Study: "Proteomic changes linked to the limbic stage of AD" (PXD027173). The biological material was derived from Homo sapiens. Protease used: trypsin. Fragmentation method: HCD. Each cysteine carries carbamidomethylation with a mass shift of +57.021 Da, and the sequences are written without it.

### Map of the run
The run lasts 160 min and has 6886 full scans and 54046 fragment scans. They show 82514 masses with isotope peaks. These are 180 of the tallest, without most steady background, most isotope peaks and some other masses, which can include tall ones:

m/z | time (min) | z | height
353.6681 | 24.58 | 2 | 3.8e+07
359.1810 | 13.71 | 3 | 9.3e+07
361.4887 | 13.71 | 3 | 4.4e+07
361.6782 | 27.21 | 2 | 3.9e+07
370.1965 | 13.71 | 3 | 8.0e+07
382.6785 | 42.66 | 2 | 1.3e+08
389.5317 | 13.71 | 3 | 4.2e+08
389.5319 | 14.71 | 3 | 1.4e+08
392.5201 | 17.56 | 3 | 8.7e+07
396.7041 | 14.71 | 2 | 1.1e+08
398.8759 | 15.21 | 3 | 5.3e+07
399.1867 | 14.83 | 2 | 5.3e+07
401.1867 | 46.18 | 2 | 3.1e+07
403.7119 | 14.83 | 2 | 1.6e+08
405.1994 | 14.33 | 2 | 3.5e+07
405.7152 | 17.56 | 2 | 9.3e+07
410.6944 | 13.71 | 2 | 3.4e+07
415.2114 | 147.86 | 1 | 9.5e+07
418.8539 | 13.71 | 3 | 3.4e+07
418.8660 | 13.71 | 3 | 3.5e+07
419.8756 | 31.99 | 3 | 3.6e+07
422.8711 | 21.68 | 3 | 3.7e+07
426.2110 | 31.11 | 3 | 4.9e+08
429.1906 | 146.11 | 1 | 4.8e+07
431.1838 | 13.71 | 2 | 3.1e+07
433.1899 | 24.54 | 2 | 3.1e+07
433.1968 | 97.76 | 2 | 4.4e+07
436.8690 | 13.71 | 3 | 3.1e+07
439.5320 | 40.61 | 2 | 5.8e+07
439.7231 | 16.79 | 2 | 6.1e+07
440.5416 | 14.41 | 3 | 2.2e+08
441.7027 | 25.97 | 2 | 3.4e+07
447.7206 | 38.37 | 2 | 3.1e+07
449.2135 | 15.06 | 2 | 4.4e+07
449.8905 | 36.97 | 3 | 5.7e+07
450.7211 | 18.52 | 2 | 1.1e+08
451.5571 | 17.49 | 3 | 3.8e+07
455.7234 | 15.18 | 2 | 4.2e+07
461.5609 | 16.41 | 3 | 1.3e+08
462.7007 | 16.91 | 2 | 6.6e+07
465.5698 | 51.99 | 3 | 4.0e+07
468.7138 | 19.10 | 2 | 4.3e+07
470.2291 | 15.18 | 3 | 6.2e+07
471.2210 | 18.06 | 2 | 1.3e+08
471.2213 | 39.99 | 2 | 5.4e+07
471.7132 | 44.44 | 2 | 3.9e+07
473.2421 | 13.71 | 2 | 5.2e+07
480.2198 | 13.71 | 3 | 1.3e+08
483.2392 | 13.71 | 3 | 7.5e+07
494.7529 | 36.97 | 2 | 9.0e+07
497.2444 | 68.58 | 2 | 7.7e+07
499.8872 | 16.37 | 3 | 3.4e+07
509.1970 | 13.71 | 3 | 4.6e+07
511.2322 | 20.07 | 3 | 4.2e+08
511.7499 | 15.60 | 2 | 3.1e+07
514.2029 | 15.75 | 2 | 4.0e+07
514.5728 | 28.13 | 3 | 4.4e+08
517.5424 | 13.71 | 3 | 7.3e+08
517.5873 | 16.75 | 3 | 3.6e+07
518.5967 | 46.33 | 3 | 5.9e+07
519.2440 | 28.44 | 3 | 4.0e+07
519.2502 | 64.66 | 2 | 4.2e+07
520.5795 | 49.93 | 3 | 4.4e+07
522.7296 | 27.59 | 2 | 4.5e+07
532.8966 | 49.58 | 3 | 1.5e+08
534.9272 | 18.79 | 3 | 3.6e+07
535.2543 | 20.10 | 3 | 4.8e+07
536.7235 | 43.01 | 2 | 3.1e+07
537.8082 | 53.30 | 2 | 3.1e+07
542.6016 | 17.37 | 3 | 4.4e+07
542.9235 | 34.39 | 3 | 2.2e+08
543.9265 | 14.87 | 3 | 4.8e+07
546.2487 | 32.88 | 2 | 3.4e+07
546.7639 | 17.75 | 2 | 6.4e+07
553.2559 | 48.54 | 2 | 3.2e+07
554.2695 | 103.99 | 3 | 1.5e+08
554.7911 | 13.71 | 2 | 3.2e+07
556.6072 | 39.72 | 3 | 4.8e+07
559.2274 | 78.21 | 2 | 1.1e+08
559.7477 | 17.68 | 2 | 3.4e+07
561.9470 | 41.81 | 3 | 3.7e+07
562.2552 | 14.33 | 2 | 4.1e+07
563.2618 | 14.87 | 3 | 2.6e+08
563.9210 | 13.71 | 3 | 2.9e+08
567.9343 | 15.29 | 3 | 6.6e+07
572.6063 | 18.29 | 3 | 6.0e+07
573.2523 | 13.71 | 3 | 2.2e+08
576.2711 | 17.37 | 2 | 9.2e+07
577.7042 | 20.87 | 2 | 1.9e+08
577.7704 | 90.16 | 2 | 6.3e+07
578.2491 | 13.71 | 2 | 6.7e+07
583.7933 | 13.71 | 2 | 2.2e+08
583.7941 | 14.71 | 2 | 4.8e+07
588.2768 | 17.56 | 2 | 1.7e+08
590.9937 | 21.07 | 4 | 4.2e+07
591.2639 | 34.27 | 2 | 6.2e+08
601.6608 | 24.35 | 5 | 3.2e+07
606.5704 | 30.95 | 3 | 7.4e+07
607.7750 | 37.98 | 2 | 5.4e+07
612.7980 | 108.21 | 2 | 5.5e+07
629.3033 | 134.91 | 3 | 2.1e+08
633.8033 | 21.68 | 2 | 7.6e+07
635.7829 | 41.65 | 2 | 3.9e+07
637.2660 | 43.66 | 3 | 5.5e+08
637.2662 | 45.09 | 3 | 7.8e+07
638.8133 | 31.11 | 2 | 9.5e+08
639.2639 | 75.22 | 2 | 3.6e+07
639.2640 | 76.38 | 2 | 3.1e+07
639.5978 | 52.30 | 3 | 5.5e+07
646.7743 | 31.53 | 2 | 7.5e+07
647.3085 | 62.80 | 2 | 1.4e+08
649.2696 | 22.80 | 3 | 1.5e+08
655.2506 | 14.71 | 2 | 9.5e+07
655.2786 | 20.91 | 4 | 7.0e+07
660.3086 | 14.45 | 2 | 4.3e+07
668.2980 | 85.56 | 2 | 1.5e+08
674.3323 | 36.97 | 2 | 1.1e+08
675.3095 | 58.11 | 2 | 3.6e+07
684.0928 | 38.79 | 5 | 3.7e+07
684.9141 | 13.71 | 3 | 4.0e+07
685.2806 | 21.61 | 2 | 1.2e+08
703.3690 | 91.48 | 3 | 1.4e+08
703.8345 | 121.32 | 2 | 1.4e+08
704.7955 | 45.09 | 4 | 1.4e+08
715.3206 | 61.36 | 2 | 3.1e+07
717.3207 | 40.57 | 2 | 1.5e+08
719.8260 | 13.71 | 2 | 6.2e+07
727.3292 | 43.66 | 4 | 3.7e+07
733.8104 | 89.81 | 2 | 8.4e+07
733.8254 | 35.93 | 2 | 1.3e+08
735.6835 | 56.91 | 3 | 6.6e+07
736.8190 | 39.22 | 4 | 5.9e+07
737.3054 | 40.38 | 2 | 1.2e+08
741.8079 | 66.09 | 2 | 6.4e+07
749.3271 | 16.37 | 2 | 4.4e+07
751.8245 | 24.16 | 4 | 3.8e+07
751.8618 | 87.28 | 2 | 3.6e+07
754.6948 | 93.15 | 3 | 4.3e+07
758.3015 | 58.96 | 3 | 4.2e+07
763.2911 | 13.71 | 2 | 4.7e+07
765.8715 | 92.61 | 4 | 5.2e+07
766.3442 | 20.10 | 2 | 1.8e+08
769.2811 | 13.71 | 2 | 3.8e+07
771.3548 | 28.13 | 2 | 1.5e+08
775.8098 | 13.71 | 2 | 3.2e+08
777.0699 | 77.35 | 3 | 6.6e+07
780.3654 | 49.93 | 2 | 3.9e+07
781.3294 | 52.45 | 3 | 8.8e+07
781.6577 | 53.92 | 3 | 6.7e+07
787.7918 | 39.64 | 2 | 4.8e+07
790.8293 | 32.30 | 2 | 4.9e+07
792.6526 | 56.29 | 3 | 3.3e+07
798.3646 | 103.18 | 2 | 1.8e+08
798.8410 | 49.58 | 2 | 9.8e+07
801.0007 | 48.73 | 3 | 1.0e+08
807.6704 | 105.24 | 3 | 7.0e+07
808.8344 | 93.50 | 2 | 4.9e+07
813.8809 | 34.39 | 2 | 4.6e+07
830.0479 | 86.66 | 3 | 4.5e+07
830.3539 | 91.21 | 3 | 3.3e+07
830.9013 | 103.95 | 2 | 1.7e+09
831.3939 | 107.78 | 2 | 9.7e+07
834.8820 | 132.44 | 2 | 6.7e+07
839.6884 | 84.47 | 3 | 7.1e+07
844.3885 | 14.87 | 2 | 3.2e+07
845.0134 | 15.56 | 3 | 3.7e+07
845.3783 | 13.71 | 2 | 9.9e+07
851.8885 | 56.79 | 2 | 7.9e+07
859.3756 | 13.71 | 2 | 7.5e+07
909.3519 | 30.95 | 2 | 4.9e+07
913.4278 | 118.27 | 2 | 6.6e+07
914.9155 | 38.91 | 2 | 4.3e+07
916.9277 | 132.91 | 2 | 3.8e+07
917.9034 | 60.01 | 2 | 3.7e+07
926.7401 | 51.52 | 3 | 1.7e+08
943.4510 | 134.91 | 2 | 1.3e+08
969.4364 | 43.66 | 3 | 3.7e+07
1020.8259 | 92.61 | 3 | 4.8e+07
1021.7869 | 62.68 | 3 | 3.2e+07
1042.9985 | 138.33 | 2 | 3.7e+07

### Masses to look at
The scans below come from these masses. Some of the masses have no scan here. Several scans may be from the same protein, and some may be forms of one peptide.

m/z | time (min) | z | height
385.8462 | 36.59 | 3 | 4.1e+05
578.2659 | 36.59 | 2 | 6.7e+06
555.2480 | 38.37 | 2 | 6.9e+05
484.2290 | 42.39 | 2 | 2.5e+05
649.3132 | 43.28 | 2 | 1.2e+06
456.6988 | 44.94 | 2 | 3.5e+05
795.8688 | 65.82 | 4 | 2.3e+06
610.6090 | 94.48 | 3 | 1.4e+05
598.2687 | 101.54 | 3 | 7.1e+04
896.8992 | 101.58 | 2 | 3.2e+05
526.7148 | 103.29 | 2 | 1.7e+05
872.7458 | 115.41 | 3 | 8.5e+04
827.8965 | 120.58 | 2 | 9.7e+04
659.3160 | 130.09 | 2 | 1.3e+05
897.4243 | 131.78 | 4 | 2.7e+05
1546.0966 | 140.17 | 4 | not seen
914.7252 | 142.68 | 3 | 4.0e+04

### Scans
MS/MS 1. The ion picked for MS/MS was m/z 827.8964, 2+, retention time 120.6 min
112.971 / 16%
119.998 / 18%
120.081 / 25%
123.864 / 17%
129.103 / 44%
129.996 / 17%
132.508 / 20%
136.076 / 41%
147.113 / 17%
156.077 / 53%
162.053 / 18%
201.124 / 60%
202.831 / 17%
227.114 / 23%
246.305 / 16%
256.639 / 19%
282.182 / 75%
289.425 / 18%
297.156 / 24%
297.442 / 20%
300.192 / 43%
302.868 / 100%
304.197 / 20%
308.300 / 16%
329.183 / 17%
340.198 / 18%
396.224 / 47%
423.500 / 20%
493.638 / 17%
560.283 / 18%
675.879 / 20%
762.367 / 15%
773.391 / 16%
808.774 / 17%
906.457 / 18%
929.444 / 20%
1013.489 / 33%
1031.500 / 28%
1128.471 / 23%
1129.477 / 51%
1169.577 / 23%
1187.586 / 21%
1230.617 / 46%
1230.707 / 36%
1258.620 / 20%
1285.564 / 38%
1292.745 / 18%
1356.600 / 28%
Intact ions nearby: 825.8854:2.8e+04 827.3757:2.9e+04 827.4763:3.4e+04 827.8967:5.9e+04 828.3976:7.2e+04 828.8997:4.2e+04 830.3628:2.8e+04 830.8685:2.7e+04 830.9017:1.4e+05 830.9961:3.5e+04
Suggested sequence: ISVAGVTS[+79.9663]SNVGYLAH
Match probability: 45%
Could also be: ISVAGVTSS[+79.9663]NVGYLAH (prob. 35%); ISVAGVT[+79.9663]SSNVGYLAH (prob. 15%)
Localization is not certain.
From: Aspartate aminotransferase, mitochondrial (GOT2, P00505)
Peak identities (first sequence):
| m/z | ion |
|---|---|
| 156.08 | y1 |
| 227.11 | y2 |
| 340.20 | y3 |
| 560.28 | y5 |
| 773.39 | y7 |
| 1128.47 | y10 |
| 201.12 | b2 |
| 300.19 | b3 |
| 929.44 | y9-H3PO4 |
| 282.18 | b3-H2O |
| 329.18 | internal AGVT |
| 136.08 | Y immonium |

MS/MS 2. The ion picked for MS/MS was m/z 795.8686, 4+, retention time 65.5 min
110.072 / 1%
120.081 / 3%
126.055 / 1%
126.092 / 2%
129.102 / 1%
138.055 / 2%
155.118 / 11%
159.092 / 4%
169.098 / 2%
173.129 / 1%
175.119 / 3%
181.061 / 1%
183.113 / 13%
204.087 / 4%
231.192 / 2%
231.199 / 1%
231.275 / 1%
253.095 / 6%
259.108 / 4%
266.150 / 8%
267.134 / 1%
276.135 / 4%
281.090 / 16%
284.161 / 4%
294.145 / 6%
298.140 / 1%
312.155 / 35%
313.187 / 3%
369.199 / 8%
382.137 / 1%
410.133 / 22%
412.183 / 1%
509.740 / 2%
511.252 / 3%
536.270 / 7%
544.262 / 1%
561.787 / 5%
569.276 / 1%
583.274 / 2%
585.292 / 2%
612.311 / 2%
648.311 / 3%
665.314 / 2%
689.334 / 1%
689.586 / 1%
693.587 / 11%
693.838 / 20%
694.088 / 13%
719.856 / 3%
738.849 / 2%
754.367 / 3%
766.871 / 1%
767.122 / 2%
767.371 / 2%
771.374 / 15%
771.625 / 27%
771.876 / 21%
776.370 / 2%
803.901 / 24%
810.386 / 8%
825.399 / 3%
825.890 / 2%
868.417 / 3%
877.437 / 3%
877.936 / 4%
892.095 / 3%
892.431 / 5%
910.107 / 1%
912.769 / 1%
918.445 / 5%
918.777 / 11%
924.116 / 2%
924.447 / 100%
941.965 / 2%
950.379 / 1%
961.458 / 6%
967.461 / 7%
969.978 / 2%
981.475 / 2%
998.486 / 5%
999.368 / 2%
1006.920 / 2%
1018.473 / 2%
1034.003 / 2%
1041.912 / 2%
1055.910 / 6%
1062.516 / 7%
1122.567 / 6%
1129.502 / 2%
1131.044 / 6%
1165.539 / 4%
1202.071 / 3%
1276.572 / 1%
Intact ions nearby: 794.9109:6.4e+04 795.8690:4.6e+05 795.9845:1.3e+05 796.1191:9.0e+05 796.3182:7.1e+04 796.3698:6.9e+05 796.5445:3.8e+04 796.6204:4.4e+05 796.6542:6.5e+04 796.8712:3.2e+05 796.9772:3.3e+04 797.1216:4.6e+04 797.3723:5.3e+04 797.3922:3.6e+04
Suggested sequence: S[+79.9663]LEPAENVHGAGGGAFPASQTPSKPASADGHR
Match probability: 99%
Could also be: none
From: Proto-oncogene tyrosine-protein kinase Src (SRC, P12931)
Peak identities:
| m/z | ion |
|---|---|
| 175.12 | y1 |
| 369.20 | y3 |
| 810.39 | y8 |
| 1122.57 | y11 |
| 561.79 | y11^2 |
| 612.31 | y12^2 |
| 719.86 | y14^2 |
| 803.90 | y16^2 |
| 536.27 | y16^3 |
| 877.44 | y17^2 |
| 585.29 | y17^3 |
| 969.98 | y20^2 |
| 998.49 | y21^2 |
| 1034.00 | y22^2 |
| 1062.52 | y23^2 |
| 1131.04 | y24^2 |
| 754.37 | y24^3 |
| 825.40 | y26^3 |
| 868.42 | y27^3 |
| 892.10 | y28^3 |
| 924.45 | y29^3 |
| 693.59 | y29^4 |
| 967.46 | y30^3 |
| 281.09 | b2 |
| 410.13 | b3 |
| 961.46 | y20-NH3^2 |
| 183.11 | b2-H3PO4 |
| 312.16 | b3-H3PO4 |
| 544.26 | b11-H3PO4^2 |
| 665.31 | b15-H3PO4^2 |
| 738.85 | b16-H3PO4^2 |
| 253.10 | a2 |
| 382.14 | a3 |
| 771.37 | parent-H3PO4^4 |
| 169.10 | internal PA |
| 276.14 | internal GAF |
| 298.14 | internal EPA |
| 313.19 | internal PSK |
| 412.18 | internal PAEN |
| 511.25 | internal PAENV |
| 648.31 | internal PAENVH |
| 110.07 | H immonium |
| 120.08 | F immonium |
| 693.84 | y29^4 iso1 |
| 694.09 | y29^4 iso2 |
| 771.63 | parent-H3PO4^4 iso1 |
| 771.88 | parent-H3PO4^4 iso2 |
| 877.94 | y17^2 iso1 |
| 892.43 | y28^3 iso1 |

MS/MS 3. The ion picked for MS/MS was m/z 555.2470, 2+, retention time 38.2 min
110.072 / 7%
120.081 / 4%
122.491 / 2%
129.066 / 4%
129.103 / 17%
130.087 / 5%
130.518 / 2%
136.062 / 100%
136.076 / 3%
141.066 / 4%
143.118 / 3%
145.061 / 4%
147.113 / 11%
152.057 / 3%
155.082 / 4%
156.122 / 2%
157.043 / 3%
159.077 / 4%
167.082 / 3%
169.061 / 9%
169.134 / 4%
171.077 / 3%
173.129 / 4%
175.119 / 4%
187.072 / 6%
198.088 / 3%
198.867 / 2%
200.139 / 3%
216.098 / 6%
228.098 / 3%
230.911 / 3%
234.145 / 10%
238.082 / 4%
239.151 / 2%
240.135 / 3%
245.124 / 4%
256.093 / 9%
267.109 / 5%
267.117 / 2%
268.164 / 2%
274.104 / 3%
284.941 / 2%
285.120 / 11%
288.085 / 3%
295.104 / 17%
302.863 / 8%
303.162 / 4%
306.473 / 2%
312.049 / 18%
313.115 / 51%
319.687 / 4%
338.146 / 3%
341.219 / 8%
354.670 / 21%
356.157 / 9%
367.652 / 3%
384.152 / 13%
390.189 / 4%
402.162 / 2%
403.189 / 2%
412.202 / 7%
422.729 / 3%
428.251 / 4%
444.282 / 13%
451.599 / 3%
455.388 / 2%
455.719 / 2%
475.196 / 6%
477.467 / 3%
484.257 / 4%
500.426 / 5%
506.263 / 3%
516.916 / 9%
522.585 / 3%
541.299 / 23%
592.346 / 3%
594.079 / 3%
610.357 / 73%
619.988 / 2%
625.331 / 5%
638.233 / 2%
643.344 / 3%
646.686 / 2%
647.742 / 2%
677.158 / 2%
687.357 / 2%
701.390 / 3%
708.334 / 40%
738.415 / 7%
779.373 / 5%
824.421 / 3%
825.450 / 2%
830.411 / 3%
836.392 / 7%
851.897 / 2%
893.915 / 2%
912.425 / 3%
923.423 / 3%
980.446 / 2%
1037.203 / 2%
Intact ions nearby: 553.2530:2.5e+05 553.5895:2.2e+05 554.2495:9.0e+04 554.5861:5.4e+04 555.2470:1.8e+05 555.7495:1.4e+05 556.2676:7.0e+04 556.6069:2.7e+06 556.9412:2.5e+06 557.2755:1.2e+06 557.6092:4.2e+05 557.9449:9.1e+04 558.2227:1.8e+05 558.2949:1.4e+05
Suggested sequence: EGSGAPS[+79.9663]PLSK
Match probability: 99%
Could also be: none
From: Clathrin coat assembly protein AP180 (SNAP91, O60641)
Peak identities:
| m/z | ion |
|---|---|
| 147.11 | y1 |
| 234.15 | y2 |
| 444.28 | y4 |
| 708.33 | y6 |
| 354.67 | y6^2 |
| 779.37 | y7 |
| 390.19 | y7^2 |
| 836.39 | y8 |
| 923.42 | y9 |
| 980.45 | y10 |
| 187.07 | b2 |
| 274.10 | b3 |
| 402.16 | b5 |
| 129.10 | y1-H2O |
| 130.09 | y1-NH3 |
| 610.36 | y6-H3PO4 |
| 738.42 | y8-H3PO4 |
| 825.45 | y9-H3PO4 |
| 169.06 | b2-H2O |
| 256.09 | b3-H2O |
| 313.12 | b4-H2O |
| 384.15 | b5-H2O |
| 159.08 | a2 |
| 506.26 | parent-H3PO4^2 |
| 129.07 | internal GA |
| 145.06 | internal GS |
| 198.09 | internal SGA-H2O |
| 216.10 | internal SGA |
| 475.20 | internal PS[+79.9663]PL |

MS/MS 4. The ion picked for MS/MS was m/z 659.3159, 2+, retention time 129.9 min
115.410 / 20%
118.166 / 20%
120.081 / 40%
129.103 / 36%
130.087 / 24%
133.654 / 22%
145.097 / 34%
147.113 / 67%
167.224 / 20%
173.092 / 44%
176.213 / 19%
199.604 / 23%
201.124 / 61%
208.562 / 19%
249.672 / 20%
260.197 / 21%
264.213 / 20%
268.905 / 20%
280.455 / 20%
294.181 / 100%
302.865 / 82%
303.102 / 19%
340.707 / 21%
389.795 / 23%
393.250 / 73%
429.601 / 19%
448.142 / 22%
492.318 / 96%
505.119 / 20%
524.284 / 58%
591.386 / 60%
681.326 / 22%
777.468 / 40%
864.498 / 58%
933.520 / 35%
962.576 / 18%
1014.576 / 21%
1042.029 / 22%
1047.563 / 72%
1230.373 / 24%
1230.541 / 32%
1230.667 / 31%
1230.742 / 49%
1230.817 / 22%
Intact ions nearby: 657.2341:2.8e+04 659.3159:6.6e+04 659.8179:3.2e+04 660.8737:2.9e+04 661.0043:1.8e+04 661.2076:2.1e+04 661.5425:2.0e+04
Suggested sequence: ATNS[+79.9663]SWVVVFK
Match probability: 98%
Could also be: none
From: Clathrin coat assembly protein AP180 (SNAP91, O60641)
Peak identities:
| m/z | ion |
|---|---|
| 147.11 | y1 |
| 294.18 | y2 |
| 393.25 | y3 |
| 492.32 | y4 |
| 591.39 | y5 |
| 777.47 | y6 |
| 864.50 | y7 |
| 173.09 | b2 |
| 129.10 | y1-H2O |
| 130.09 | y1-NH3 |
| 933.52 | y8-H3PO4 |
| 1047.56 | y9-H3PO4 |
| 524.28 | y9-H3PO4^2 |
| 145.10 | a2 |
| 120.08 | F immonium |

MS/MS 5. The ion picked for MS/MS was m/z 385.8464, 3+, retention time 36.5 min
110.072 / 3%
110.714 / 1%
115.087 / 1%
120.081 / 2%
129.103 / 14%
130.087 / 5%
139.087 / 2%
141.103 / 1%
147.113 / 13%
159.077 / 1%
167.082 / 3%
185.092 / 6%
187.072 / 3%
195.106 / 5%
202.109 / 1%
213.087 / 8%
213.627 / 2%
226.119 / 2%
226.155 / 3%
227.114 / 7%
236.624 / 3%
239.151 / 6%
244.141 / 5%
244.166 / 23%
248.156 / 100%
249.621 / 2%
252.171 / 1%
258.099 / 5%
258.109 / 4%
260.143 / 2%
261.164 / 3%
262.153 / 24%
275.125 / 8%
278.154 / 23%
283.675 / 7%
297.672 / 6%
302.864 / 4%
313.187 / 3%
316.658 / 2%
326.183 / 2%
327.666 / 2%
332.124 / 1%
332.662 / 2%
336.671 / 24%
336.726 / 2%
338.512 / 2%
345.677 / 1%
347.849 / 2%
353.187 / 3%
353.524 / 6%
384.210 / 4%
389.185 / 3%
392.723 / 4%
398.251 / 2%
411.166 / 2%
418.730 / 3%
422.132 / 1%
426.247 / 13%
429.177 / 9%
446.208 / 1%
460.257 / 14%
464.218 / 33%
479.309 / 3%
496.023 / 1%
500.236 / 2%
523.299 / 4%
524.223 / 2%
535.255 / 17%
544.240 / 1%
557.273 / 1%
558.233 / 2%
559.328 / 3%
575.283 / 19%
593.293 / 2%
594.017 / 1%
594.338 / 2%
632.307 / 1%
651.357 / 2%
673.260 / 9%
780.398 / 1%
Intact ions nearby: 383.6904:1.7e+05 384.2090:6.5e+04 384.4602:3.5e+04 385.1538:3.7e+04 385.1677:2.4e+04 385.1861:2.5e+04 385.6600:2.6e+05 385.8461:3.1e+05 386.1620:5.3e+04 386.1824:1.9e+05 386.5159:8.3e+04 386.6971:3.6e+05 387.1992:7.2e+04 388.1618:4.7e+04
Suggested sequence: SRLS[+79.9663]PAGEMK
Match probability: 99%
Could also be: none
From: Bcl-2-like protein 13 (BCL2L13, Q9BXK5)
Peak identities:
| m/z | ion |
|---|---|
| 147.11 | y1 |
| 278.15 | y2 |
| 464.22 | y4 |
| 535.26 | y5 |
| 632.31 | y6 |
| 316.66 | y6^2 |
| 244.14 | b2 |
| 524.22 | b4 |
| 129.10 | y1-H2O |
| 130.09 | y1-NH3 |
| 260.14 | y2-H2O |
| 389.19 | y3-H2O |
| 446.21 | y4-H2O |
| 227.11 | b2-NH3 |
| 426.25 | b4-H3PO4 |
| 213.63 | b4-H3PO4^2 |
| 523.30 | b5-H3PO4 |
| 262.15 | b5-H3PO4^2 |
| 594.34 | b6-H3PO4 |
| 297.67 | b6-H3PO4^2 |
| 651.36 | b7-H3PO4 |
| 326.18 | b7-H3PO4^2 |
| 780.40 | b8-H3PO4 |
| 353.19 | parent-H3PO4^3 |
| 226.12 | internal PAG |
| 258.11 | internal AGE |

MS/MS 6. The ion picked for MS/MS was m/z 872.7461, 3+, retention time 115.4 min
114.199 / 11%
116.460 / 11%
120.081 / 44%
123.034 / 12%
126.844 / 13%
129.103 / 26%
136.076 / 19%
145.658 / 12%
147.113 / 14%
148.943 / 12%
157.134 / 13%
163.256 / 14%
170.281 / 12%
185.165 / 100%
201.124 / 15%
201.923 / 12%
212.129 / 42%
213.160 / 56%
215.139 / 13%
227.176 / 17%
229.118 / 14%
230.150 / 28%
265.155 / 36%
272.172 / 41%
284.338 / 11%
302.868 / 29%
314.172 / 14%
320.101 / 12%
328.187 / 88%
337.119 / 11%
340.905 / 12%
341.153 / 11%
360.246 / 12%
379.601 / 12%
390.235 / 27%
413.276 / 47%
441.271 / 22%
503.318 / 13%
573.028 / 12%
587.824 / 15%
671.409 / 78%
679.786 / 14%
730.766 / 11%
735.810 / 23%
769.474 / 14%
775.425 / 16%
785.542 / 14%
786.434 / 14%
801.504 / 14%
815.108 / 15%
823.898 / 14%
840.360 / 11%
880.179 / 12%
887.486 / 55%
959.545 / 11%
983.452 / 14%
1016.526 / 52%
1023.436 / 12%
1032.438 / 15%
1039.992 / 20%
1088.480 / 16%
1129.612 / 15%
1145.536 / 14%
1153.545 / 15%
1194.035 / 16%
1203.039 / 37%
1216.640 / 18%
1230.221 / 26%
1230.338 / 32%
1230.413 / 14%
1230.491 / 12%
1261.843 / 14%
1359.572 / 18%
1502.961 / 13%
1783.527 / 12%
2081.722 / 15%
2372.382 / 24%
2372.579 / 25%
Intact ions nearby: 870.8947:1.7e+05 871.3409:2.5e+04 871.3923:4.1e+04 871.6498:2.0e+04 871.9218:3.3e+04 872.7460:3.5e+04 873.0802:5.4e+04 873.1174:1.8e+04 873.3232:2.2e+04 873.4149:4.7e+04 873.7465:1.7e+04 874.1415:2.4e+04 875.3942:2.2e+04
Suggested sequence: LVDIICDKM[+15.9949]S[+79.9663]ESLETDPAITAAK
Match probability: 95%
Could also be: none
From: Ras-related protein Rab-3C (RAB3C, Q96E17)
Peak identities:
| m/z | ion |
|---|---|
| 147.11 | y1 |
| 390.24 | y4 |
| 503.32 | y5 |
| 671.41 | y7 |
| 786.43 | y8 |
| 887.49 | y9 |
| 1016.53 | y10 |
| 1129.61 | y11 |
| 1216.64 | y12 |
| 1088.48 | y19^2 |
| 213.16 | b2 |
| 328.19 | b3 |
| 441.27 | b4 |
| 129.10 | y1-H2O |
| 201.12 | y2-NH3 |
| 1153.55 | y21-H3PO4^2 |
| 185.17 | a2 |
| 413.28 | a4 |

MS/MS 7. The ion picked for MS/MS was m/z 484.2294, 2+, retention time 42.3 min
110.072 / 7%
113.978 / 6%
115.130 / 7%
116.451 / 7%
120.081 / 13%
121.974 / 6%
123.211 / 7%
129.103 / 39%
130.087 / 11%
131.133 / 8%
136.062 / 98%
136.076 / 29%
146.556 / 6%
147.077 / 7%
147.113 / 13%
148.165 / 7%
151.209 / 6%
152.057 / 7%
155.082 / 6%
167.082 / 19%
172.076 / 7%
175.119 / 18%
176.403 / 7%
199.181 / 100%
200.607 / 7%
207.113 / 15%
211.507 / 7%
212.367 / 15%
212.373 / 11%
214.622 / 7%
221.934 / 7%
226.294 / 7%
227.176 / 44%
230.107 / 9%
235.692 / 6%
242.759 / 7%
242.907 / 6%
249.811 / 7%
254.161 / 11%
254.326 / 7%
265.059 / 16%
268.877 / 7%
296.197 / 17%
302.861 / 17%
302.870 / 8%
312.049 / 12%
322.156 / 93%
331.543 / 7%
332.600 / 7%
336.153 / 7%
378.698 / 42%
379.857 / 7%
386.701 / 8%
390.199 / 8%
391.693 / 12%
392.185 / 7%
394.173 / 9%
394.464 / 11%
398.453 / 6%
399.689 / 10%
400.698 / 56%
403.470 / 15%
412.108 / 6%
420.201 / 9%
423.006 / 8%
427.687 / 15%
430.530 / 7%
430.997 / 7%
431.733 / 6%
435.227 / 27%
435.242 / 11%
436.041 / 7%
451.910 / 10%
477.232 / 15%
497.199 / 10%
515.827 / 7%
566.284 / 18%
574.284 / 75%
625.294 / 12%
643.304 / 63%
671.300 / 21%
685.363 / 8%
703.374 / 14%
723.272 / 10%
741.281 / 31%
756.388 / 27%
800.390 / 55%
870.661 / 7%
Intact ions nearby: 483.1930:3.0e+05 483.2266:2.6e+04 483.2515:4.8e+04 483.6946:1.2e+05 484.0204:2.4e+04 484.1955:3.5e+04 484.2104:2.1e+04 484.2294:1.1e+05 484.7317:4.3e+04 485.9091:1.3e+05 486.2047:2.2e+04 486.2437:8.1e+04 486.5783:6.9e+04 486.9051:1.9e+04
Suggested sequence: LLS[+79.9663]PSNEK
Match probability: 99%
Could also be: none
From: Ubiquitin carboxyl-terminal hydrolase 10 (USP10, Q14694)
Peak identities:
| m/z | ion |
|---|---|
| 147.11 | y1 |
| 390.20 | y3 |
| 477.23 | y4 |
| 574.28 | y5 |
| 741.28 | y6 |
| 427.69 | y7^2 |
| 227.18 | b2 |
| 394.17 | b3 |
| 129.10 | y1-H2O |
| 130.09 | y1-NH3 |
| 643.30 | y6-H3PO4 |
| 723.27 | y6-H2O |
| 322.16 | y6-H3PO4^2 |
| 756.39 | y7-H3PO4 |
| 378.70 | y7-H3PO4^2 |
| 296.20 | b3-H3PO4 |
| 199.18 | a2 |
| 435.24 | parent-H3PO4^2 |

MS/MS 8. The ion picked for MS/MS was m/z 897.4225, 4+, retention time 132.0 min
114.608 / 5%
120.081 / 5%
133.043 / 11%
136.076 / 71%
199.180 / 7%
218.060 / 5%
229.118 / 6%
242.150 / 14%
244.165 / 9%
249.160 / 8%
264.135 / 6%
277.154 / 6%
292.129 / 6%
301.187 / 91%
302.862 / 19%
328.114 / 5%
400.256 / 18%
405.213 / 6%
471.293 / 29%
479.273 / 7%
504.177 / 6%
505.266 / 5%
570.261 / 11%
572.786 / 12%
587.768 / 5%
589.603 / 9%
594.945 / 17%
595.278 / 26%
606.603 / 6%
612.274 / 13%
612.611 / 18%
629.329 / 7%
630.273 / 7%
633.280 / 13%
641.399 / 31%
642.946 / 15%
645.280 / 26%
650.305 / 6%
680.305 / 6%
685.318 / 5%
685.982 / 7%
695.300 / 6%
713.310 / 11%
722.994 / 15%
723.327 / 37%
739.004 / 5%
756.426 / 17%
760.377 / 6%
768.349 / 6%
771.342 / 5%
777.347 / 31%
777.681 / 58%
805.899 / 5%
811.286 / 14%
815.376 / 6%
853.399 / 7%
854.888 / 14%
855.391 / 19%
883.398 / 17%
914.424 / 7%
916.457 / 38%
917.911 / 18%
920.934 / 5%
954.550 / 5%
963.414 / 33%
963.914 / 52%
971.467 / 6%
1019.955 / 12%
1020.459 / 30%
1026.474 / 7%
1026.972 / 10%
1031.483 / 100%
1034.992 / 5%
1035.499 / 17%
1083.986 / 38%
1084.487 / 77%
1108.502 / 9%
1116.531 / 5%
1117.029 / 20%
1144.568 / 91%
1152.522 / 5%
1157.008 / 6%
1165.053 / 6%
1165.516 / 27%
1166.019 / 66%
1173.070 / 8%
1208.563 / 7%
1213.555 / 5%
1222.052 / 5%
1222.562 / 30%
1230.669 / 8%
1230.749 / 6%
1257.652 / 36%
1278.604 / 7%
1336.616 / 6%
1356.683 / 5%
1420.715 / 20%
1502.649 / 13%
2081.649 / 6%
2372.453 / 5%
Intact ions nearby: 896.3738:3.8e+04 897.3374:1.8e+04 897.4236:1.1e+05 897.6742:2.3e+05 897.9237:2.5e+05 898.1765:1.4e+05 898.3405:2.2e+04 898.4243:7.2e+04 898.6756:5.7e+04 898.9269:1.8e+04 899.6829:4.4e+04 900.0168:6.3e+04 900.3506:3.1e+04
Suggested sequence: DPDSSKT[+79.9663]PPQRPPPQGCLQYILDCN[+0.9840]GIAVGPK
Match probability: 90%
Could also be: none
From: Isoform IIb of Synapsin-2 (SYN2, Q92777-2)
Peak identities:
| m/z | ion |
|---|---|
| 244.17 | y2 |
| 301.19 | y3 |
| 400.26 | y4 |
| 471.29 | y5 |
| 641.40 | y7 |
| 756.43 | y8 |
| 916.46 | y9 |
| 1031.48 | y10 |
| 1144.57 | y11 |
| 572.79 | y11^2 |
| 1257.65 | y12 |
| 629.33 | y12^2 |
| 1420.72 | y13 |
| 328.11 | b3 |
| 630.27 | b6 |
| 811.29 | b7 |
| 645.28 | b11^2 |
| 854.89 | b15^2 |
| 570.26 | b15^3 |
| 883.40 | b16^2 |
| 963.41 | b17^2 |
| 1019.96 | b18^2 |
| 680.31 | b18^3 |
| 1083.99 | b19^2 |
| 722.99 | b19^3 |
| 1165.52 | b20^2 |
| 777.35 | b20^3 |
| 1222.05 | b21^2 |
| 1278.60 | b22^2 |
| 713.31 | b7-H3PO4 |
| 805.90 | b15-H3PO4^2 |
| 914.42 | b17-H3PO4^2 |
| 1034.99 | b19-H3PO4^2 |
| 1116.53 | b20-H3PO4^2 |
| 1157.01 | b20-NH3^2 |
| 1173.07 | b21-H3PO4^2 |
| 1213.56 | b21-NH3^2 |
| 218.06 | internal GC |
| 229.12 | internal LD |
| 242.15 | internal LQ |
| 249.16 | internal YI-CO |
| 264.14 | internal QY-CO |
| 277.15 | internal YI |
| 292.13 | internal QY |
| 405.21 | internal LQY |
| 479.27 | internal PPQR |
| 504.18 | internal LDCN[+0.9840] |
| 505.27 | internal YILD |
| 133.04 | C(cam) immonium |
| 136.08 | Y immonium |
| 723.33 | b19^3 iso1 |
| 777.68 | b20^3 iso1 |
| 855.39 | b15^2 iso1 |
| 963.91 | b17^2 iso1 |
| 1084.49 | b19^2 iso1 |
| 1166.02 | b20^2 iso1 |

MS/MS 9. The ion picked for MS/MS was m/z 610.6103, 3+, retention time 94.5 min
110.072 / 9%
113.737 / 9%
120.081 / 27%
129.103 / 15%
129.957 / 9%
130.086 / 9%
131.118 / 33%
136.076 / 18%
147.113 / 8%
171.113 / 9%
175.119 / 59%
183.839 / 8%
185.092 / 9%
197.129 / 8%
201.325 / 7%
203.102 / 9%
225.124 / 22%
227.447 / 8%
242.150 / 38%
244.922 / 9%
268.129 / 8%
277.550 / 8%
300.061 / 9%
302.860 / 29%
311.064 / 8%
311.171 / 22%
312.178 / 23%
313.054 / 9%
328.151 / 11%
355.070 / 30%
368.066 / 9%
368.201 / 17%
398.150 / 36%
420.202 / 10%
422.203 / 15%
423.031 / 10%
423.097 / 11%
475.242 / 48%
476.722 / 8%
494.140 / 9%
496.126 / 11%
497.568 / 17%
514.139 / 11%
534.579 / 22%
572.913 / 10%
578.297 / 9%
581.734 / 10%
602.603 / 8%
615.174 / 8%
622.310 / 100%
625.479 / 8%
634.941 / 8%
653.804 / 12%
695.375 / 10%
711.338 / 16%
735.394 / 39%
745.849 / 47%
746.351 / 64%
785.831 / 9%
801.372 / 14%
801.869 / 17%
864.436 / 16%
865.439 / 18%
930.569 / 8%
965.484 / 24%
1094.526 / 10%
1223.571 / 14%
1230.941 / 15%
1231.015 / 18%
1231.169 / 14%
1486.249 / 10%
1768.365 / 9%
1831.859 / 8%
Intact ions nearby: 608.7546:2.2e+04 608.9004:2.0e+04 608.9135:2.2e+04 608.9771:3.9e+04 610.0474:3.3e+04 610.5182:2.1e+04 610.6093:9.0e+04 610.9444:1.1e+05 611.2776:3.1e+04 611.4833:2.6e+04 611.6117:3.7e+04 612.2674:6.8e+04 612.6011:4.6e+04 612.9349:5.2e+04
Suggested sequence: IQS[+79.9663]PTEETEIFYHR
Match probability: 98%
Could also be: none
From: Sideroflexin-4 (SFXN4, Q6P4A7)
Peak identities:
| m/z | ion |
|---|---|
| 175.12 | y1 |
| 312.18 | y2 |
| 475.24 | y3 |
| 622.31 | y4 |
| 735.39 | y5 |
| 368.20 | y5^2 |
| 864.44 | y6 |
| 965.48 | y7 |
| 1094.53 | y8 |
| 1223.57 | y9 |
| 711.34 | y11^2 |
| 572.91 | y13^3 |
| 242.15 | b2 |
| 653.80 | y10-H2O^2 |
| 745.85 | y12-H3PO4^2 |
| 785.83 | y12-H2O^2 |
| 225.12 | b2-NH3 |
| 311.17 | b3-H3PO4 |
| 328.15 | internal PTE |
| 110.07 | H immonium |
| 120.08 | F immonium |
| 136.08 | Y immonium |
| 746.35 | y12-H3PO4^2 iso1 |

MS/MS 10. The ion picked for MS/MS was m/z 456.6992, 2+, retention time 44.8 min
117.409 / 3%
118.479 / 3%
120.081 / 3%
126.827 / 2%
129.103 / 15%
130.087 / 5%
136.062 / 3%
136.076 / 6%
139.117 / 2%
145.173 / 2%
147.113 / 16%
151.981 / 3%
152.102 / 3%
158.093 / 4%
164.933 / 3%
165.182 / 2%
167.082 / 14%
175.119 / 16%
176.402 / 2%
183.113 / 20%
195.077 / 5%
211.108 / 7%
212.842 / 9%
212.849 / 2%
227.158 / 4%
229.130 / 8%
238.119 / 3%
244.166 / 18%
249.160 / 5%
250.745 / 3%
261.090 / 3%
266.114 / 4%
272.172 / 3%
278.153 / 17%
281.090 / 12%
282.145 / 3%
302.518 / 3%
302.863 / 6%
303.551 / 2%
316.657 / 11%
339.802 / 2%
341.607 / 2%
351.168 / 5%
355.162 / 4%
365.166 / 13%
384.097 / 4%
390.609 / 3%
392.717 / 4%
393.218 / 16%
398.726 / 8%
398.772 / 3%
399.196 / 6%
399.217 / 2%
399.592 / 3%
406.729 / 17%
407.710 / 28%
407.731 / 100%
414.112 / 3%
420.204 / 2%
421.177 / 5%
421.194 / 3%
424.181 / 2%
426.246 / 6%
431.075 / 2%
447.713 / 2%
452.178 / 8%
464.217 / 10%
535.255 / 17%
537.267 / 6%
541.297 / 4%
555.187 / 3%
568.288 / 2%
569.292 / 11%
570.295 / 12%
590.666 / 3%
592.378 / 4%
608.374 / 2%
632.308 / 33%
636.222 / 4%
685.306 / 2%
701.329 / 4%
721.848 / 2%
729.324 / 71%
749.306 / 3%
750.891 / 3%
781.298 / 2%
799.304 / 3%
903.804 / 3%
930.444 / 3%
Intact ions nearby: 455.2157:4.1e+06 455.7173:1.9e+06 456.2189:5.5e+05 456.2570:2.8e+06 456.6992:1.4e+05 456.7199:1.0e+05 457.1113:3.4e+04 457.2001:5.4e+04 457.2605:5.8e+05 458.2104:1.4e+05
Relative to scan 5, the neutral mass is about 243.13 Da lighter. Recurring here: scan 5's y1, y2, y4, y5, y6 and y6^2. Shifted by that mass: that scan's b4 to 281.09 (b2 here).
Suggested sequence: LS[+79.9663]PAGEMK
Match probability: 99%
Could also be: none
From: Bcl-2-like protein 13 (BCL2L13, Q9BXK5)
Peak identities:
| m/z | ion |
|---|---|
| 147.11 | y1 |
| 278.15 | y2 |
| 464.22 | y4 |
| 535.26 | y5 |
| 632.31 | y6 |
| 316.66 | y6^2 |
| 799.30 | y7 |
| 281.09 | b2 |
| 129.10 | y1-H2O |
| 130.09 | y1-NH3 |
| 701.33 | y7-H3PO4 |
| 781.30 | y7-H2O |
| 351.17 | y7-H3PO4^2 |
| 183.11 | b2-H3PO4 |
| 537.27 | b6-H3PO4 |
| 407.71 | parent-H3PO4^2 |
| 355.16 | internal PAGE |

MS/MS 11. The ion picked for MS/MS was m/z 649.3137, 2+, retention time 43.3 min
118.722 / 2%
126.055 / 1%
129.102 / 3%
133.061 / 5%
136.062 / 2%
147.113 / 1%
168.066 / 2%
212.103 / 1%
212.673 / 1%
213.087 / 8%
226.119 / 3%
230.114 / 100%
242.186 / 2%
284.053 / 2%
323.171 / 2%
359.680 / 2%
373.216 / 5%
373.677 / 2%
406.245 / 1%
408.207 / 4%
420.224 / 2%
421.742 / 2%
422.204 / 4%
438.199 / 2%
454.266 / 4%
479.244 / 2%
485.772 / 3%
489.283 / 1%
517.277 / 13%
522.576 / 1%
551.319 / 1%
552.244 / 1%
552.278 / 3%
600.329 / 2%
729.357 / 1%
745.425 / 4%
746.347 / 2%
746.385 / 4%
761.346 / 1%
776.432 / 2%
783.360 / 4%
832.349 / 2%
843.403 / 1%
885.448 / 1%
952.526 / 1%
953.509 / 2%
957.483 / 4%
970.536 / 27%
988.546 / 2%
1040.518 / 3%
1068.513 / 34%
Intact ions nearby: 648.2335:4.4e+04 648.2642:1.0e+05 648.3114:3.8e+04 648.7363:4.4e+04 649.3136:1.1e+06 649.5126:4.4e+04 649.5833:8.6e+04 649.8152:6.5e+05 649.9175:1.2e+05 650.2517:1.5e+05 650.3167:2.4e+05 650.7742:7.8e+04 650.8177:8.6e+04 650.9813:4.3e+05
Suggested sequence: LKET[+79.9663]PPPPQPN
Match probability: 99%
Could also be: none
From: Ras-related protein Rab-3C (RAB3C, Q96E17)
Peak identities:
| m/z | ion |
|---|---|
| 133.06 | y1 |
| 230.11 | y2 |
| 552.28 | y5 |
| 746.39 | y7 |
| 242.19 | b2 |
| 552.24 | b4 |
| 746.35 | b6 |
| 373.68 | b6^2 |
| 843.40 | b7 |
| 422.20 | b7^2 |
| 1068.51 | b9 |
| 212.10 | y2-H2O |
| 213.09 | y2-NH3 |
| 438.20 | y4-NH3 |
| 729.36 | y7-NH3 |
| 454.27 | b4-H3PO4 |
| 551.32 | b5-H3PO4 |
| 745.43 | b7-H3PO4 |
| 373.22 | b7-H3PO4^2 |
| 421.74 | b8-H3PO4^2 |
| 970.54 | b9-H3PO4 |
| 485.77 | b9-H3PO4^2 |
| 1040.52 | a9 |
| 600.33 | parent-H3PO4^2 |
| 226.12 | internal PQ |
| 323.17 | internal PPQ |
| 420.22 | internal PPPQ |
| 517.28 | internal PPPPQ |

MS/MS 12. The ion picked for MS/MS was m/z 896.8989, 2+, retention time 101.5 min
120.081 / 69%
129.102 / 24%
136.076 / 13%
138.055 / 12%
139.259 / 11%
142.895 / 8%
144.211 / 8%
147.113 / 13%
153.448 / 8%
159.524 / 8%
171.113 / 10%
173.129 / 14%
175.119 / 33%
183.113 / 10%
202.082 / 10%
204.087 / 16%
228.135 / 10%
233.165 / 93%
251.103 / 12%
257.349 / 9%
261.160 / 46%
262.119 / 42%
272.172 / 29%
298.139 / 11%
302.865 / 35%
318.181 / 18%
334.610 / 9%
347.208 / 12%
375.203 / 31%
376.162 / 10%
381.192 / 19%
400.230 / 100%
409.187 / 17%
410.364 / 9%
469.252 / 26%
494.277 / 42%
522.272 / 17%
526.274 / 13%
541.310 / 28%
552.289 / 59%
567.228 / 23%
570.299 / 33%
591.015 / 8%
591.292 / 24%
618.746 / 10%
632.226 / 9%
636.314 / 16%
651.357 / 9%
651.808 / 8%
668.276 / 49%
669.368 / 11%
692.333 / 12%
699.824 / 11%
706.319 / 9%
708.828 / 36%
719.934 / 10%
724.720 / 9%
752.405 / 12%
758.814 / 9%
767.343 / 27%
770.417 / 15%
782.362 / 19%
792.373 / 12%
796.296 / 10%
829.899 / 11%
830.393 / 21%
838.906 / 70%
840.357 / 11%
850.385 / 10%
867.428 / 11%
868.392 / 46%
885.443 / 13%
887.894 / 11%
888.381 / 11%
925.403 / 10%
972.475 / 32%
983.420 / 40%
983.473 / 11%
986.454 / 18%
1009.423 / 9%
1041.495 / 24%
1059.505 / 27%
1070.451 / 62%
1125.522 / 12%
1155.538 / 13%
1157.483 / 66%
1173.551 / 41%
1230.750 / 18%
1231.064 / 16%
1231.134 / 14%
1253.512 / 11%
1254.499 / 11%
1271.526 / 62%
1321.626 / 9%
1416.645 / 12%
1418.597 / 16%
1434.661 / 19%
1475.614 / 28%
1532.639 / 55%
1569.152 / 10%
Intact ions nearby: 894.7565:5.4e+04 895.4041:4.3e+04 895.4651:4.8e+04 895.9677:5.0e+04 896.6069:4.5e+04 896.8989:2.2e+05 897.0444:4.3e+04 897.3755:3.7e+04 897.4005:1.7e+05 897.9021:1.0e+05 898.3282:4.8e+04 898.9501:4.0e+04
Suggested sequence: LFGGFNSSDTVTS[+79.9663]PQR
Match probability: 99%
Could also be: none
From: Proto-oncogene tyrosine-protein kinase Src (SRC, P12931)
Peak identities:
| m/z | ion |
|---|---|
| 175.12 | y1 |
| 400.23 | y3 |
| 567.23 | y4 |
| 668.28 | y5 |
| 767.34 | y6 |
| 868.39 | y7 |
| 983.42 | y8 |
| 1070.45 | y9 |
| 1157.48 | y10 |
| 1271.53 | y11 |
| 1418.60 | y12 |
| 1475.61 | y13 |
| 1532.64 | y14 |
| 840.36 | y15^2 |
| 261.16 | b2 |
| 318.18 | b3 |
| 375.20 | b4 |
| 522.27 | b5 |
| 636.31 | b6 |
| 925.40 | b9 |
| 1125.52 | b11 |
| 469.25 | y4-H3PO4 |
| 570.30 | y5-H3PO4 |
| 669.37 | y6-H3PO4 |
| 770.42 | y7-H3PO4 |
| 850.39 | y7-H2O |
| 885.44 | y8-H3PO4 |
| 972.48 | y9-H3PO4 |
| 1059.51 | y10-H3PO4 |
| 1173.55 | y11-H3PO4 |
| 1253.51 | y11-H2O |
| 1254.50 | y11-NH3 |
| 1434.66 | y14-H3PO4 |
| 706.32 | b7-NH3 |
| 792.37 | b8-H2O |
| 1009.42 | b10-NH3 |
| 233.17 | a2 |
| 347.21 | a4 |
| 494.28 | a5 |
| 887.89 | parent-H2O^2 |
| 888.38 | parent-NH3^2 |
| 202.08 | internal NS |
| 262.12 | internal FN |
| 376.16 | internal GGFN |
| 409.19 | internal FGGF |
| 120.08 | F immonium |

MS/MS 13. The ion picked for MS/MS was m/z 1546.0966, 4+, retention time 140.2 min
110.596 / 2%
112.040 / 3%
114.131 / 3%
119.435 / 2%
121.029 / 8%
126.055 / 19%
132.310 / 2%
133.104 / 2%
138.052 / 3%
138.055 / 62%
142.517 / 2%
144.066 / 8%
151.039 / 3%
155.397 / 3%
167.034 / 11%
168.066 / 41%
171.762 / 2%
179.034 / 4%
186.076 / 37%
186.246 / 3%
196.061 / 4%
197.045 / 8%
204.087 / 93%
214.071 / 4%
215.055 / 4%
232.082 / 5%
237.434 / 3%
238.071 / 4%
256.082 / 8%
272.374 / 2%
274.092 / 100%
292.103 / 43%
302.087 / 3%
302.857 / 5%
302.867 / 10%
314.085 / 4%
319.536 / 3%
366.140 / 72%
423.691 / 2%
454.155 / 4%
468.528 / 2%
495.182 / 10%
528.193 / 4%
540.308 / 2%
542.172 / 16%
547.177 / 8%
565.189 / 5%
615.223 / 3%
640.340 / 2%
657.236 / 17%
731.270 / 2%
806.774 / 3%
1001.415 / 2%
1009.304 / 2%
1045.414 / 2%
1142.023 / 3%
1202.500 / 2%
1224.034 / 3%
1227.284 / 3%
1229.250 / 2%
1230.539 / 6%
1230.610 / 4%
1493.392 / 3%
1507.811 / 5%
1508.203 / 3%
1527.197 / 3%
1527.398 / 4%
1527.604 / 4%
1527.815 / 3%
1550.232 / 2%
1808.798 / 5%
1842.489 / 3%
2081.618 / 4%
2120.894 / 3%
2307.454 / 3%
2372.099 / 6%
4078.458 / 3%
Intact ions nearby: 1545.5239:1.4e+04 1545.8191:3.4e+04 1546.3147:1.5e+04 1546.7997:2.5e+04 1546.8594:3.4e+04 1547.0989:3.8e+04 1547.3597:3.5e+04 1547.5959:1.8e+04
Suggested sequence: unidentified

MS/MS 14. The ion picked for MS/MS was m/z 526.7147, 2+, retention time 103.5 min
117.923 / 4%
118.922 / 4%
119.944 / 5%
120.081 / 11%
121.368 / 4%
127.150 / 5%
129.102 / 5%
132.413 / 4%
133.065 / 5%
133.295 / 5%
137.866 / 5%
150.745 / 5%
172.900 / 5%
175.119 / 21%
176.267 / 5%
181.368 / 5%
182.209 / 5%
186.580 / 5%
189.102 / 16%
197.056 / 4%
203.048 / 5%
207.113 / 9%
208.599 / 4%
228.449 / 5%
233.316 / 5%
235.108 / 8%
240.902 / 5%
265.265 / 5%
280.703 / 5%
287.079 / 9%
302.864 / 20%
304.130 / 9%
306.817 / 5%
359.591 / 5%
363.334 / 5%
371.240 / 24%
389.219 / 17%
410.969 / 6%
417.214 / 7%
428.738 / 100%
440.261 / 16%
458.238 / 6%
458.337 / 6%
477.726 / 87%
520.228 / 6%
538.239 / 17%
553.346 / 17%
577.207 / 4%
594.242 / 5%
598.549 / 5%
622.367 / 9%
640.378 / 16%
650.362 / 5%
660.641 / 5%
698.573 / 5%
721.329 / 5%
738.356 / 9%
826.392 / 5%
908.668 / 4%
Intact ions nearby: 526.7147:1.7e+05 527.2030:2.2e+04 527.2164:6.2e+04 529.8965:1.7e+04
Suggested sequence: S[+79.9663]FSIS[+79.9663]PVR
Match probability: 90%
Could also be: none
From: Protein SON (SON, P18583)
Peak identities:
| m/z | ion |
|---|---|
| 175.12 | y1 |
| 371.24 | y3 |
| 538.24 | y4 |
| 738.36 | y6 |
| 440.26 | y4-H3PO4 |
| 520.23 | y4-H2O |
| 553.35 | y5-H3PO4 |
| 640.38 | y6-H3PO4 |
| 721.33 | y6-NH3 |
| 304.13 | b3-H3PO4 |
| 417.21 | b4-H3PO4 |
| 287.08 | a2 |
| 477.73 | parent-H3PO4^2 |
| 207.11 | internal FS-CO |
| 235.11 | internal FS |
| 120.08 | F immonium |

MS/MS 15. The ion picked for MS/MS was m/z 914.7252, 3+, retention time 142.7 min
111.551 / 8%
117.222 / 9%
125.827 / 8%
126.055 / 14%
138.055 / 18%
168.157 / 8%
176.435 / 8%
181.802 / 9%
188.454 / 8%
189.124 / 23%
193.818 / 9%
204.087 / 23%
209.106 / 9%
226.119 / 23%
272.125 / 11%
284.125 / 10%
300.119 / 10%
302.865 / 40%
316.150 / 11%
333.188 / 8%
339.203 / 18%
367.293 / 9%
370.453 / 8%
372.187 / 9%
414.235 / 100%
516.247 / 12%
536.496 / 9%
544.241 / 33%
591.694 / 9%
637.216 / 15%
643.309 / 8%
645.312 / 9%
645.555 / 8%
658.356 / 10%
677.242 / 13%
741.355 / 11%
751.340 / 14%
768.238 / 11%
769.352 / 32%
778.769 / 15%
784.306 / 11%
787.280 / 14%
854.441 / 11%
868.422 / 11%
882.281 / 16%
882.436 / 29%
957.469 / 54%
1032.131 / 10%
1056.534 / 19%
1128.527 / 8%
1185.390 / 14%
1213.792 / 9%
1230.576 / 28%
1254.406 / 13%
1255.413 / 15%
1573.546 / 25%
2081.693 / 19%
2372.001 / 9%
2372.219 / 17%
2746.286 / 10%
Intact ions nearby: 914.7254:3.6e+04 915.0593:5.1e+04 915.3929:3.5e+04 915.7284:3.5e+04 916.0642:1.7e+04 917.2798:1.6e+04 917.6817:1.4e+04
Suggested sequence: TCNS[+79.9663]PQNSTDSVSDIVPDSPFPGALG
Match probability: 80%
Could also be: T[+79.9663]CNSPQNSTDSVSDIVPDSPFPGALG (prob. 10%)
Localization is not certain.
From: Ubiquitin carboxyl-terminal hydrolase 10 (USP10, Q14694)
Peak identities (first sequence):
| m/z | ion |
|---|---|
| 189.12 | y2 |
| 414.24 | y5 |
| 658.36 | y7 |
| 957.47 | y10 |
| 1056.53 | y11 |
| 768.24 | b6 |
| 882.28 | b7 |
| 1185.39 | b10 |
| 1573.55 | b14 |
| 784.31 | b7-H3PO4 |
| 1254.41 | b11-H2O |
| 226.12 | internal PGA |
| 300.12 | internal PDS |
| 316.15 | internal SDI |
| 339.20 | internal PGAL |
| 544.24 | internal PDSPF |
| 1255.41 | b11-H2O iso1 |

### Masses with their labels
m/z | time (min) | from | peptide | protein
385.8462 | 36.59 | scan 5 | SRLS[+79.9663]PAGEMK | BCL2L13
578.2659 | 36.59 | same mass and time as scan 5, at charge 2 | SRLS[+79.9663]PAGEMK | BCL2L13
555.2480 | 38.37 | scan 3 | EGSGAPS[+79.9663]PLSK | SNAP91
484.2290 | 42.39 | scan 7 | LLS[+79.9663]PSNEK | USP10
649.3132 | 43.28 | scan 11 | LKET[+79.9663]PPPPQPN | RAB3C
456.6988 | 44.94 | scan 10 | LS[+79.9663]PAGEMK | BCL2L13
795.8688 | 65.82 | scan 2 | S[+79.9663]LEPAENVHGAGGGAFPASQTPSKPASADGHR | SRC
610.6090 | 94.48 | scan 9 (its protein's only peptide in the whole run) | IQS[+79.9663]PTEETEIFYHR | SFXN4 (rests on one peptide)
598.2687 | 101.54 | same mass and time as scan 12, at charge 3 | LFGGFNSSDTVTS[+79.9663]PQR | SRC
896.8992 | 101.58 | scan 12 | LFGGFNSSDTVTS[+79.9663]PQR | SRC
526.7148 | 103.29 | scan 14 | S[+79.9663]FSIS[+79.9663]PVR | SON
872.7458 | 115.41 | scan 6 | LVDIICDKM[+15.9949]S[+79.9663]ESLETDPAITAAK | RAB3C
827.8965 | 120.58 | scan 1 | ISVAGVTS[+79.9663]SNVGYLAH (site uncertain) | GOT2
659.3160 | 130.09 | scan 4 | ATNS[+79.9663]SWVVVFK | SNAP91
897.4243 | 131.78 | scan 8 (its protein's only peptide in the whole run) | DPDSSKT[+79.9663]PPQRPPPQGCLQYILDCN[+0.9840]GIAVGPK | SYN2 (rests on one peptide)
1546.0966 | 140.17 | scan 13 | unknown | -
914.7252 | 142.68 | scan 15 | TCNS[+79.9663]PQNSTDSVSDIVPDSPFPGALG (site uncertain) | USP10

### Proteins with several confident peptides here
- Scans 2 and 12: 2 peptides of Proto-oncogene tyrosine-protein kinase Src (SRC, P12931). These scans cover residues 17-48 and 63-78 of its 536 residues.
- Scans 3 and 4: 2 peptides of Clathrin coat assembly protein AP180 (SNAP91, O60641). These scans cover residues 67-77 and 294-304 of its 907 residues.
- Scans 5 and 10: 2 peptides of Bcl-2-like protein 13 (BCL2L13, Q9BXK5). These scans cover residues 441-450 of its 485 residues.
- Scans 6 and 11: 2 peptides of Ras-related protein Rab-3C (RAB3C, Q96E17). These scans cover residues 187-209 and 214-224 of its 227 residues.
- Scans 7 and 15: 2 peptides of Ubiquitin carboxyl-terminal hydrolase 10 (USP10, Q14694). These scans cover residues 208-233 and 545-552 of its 798 residues.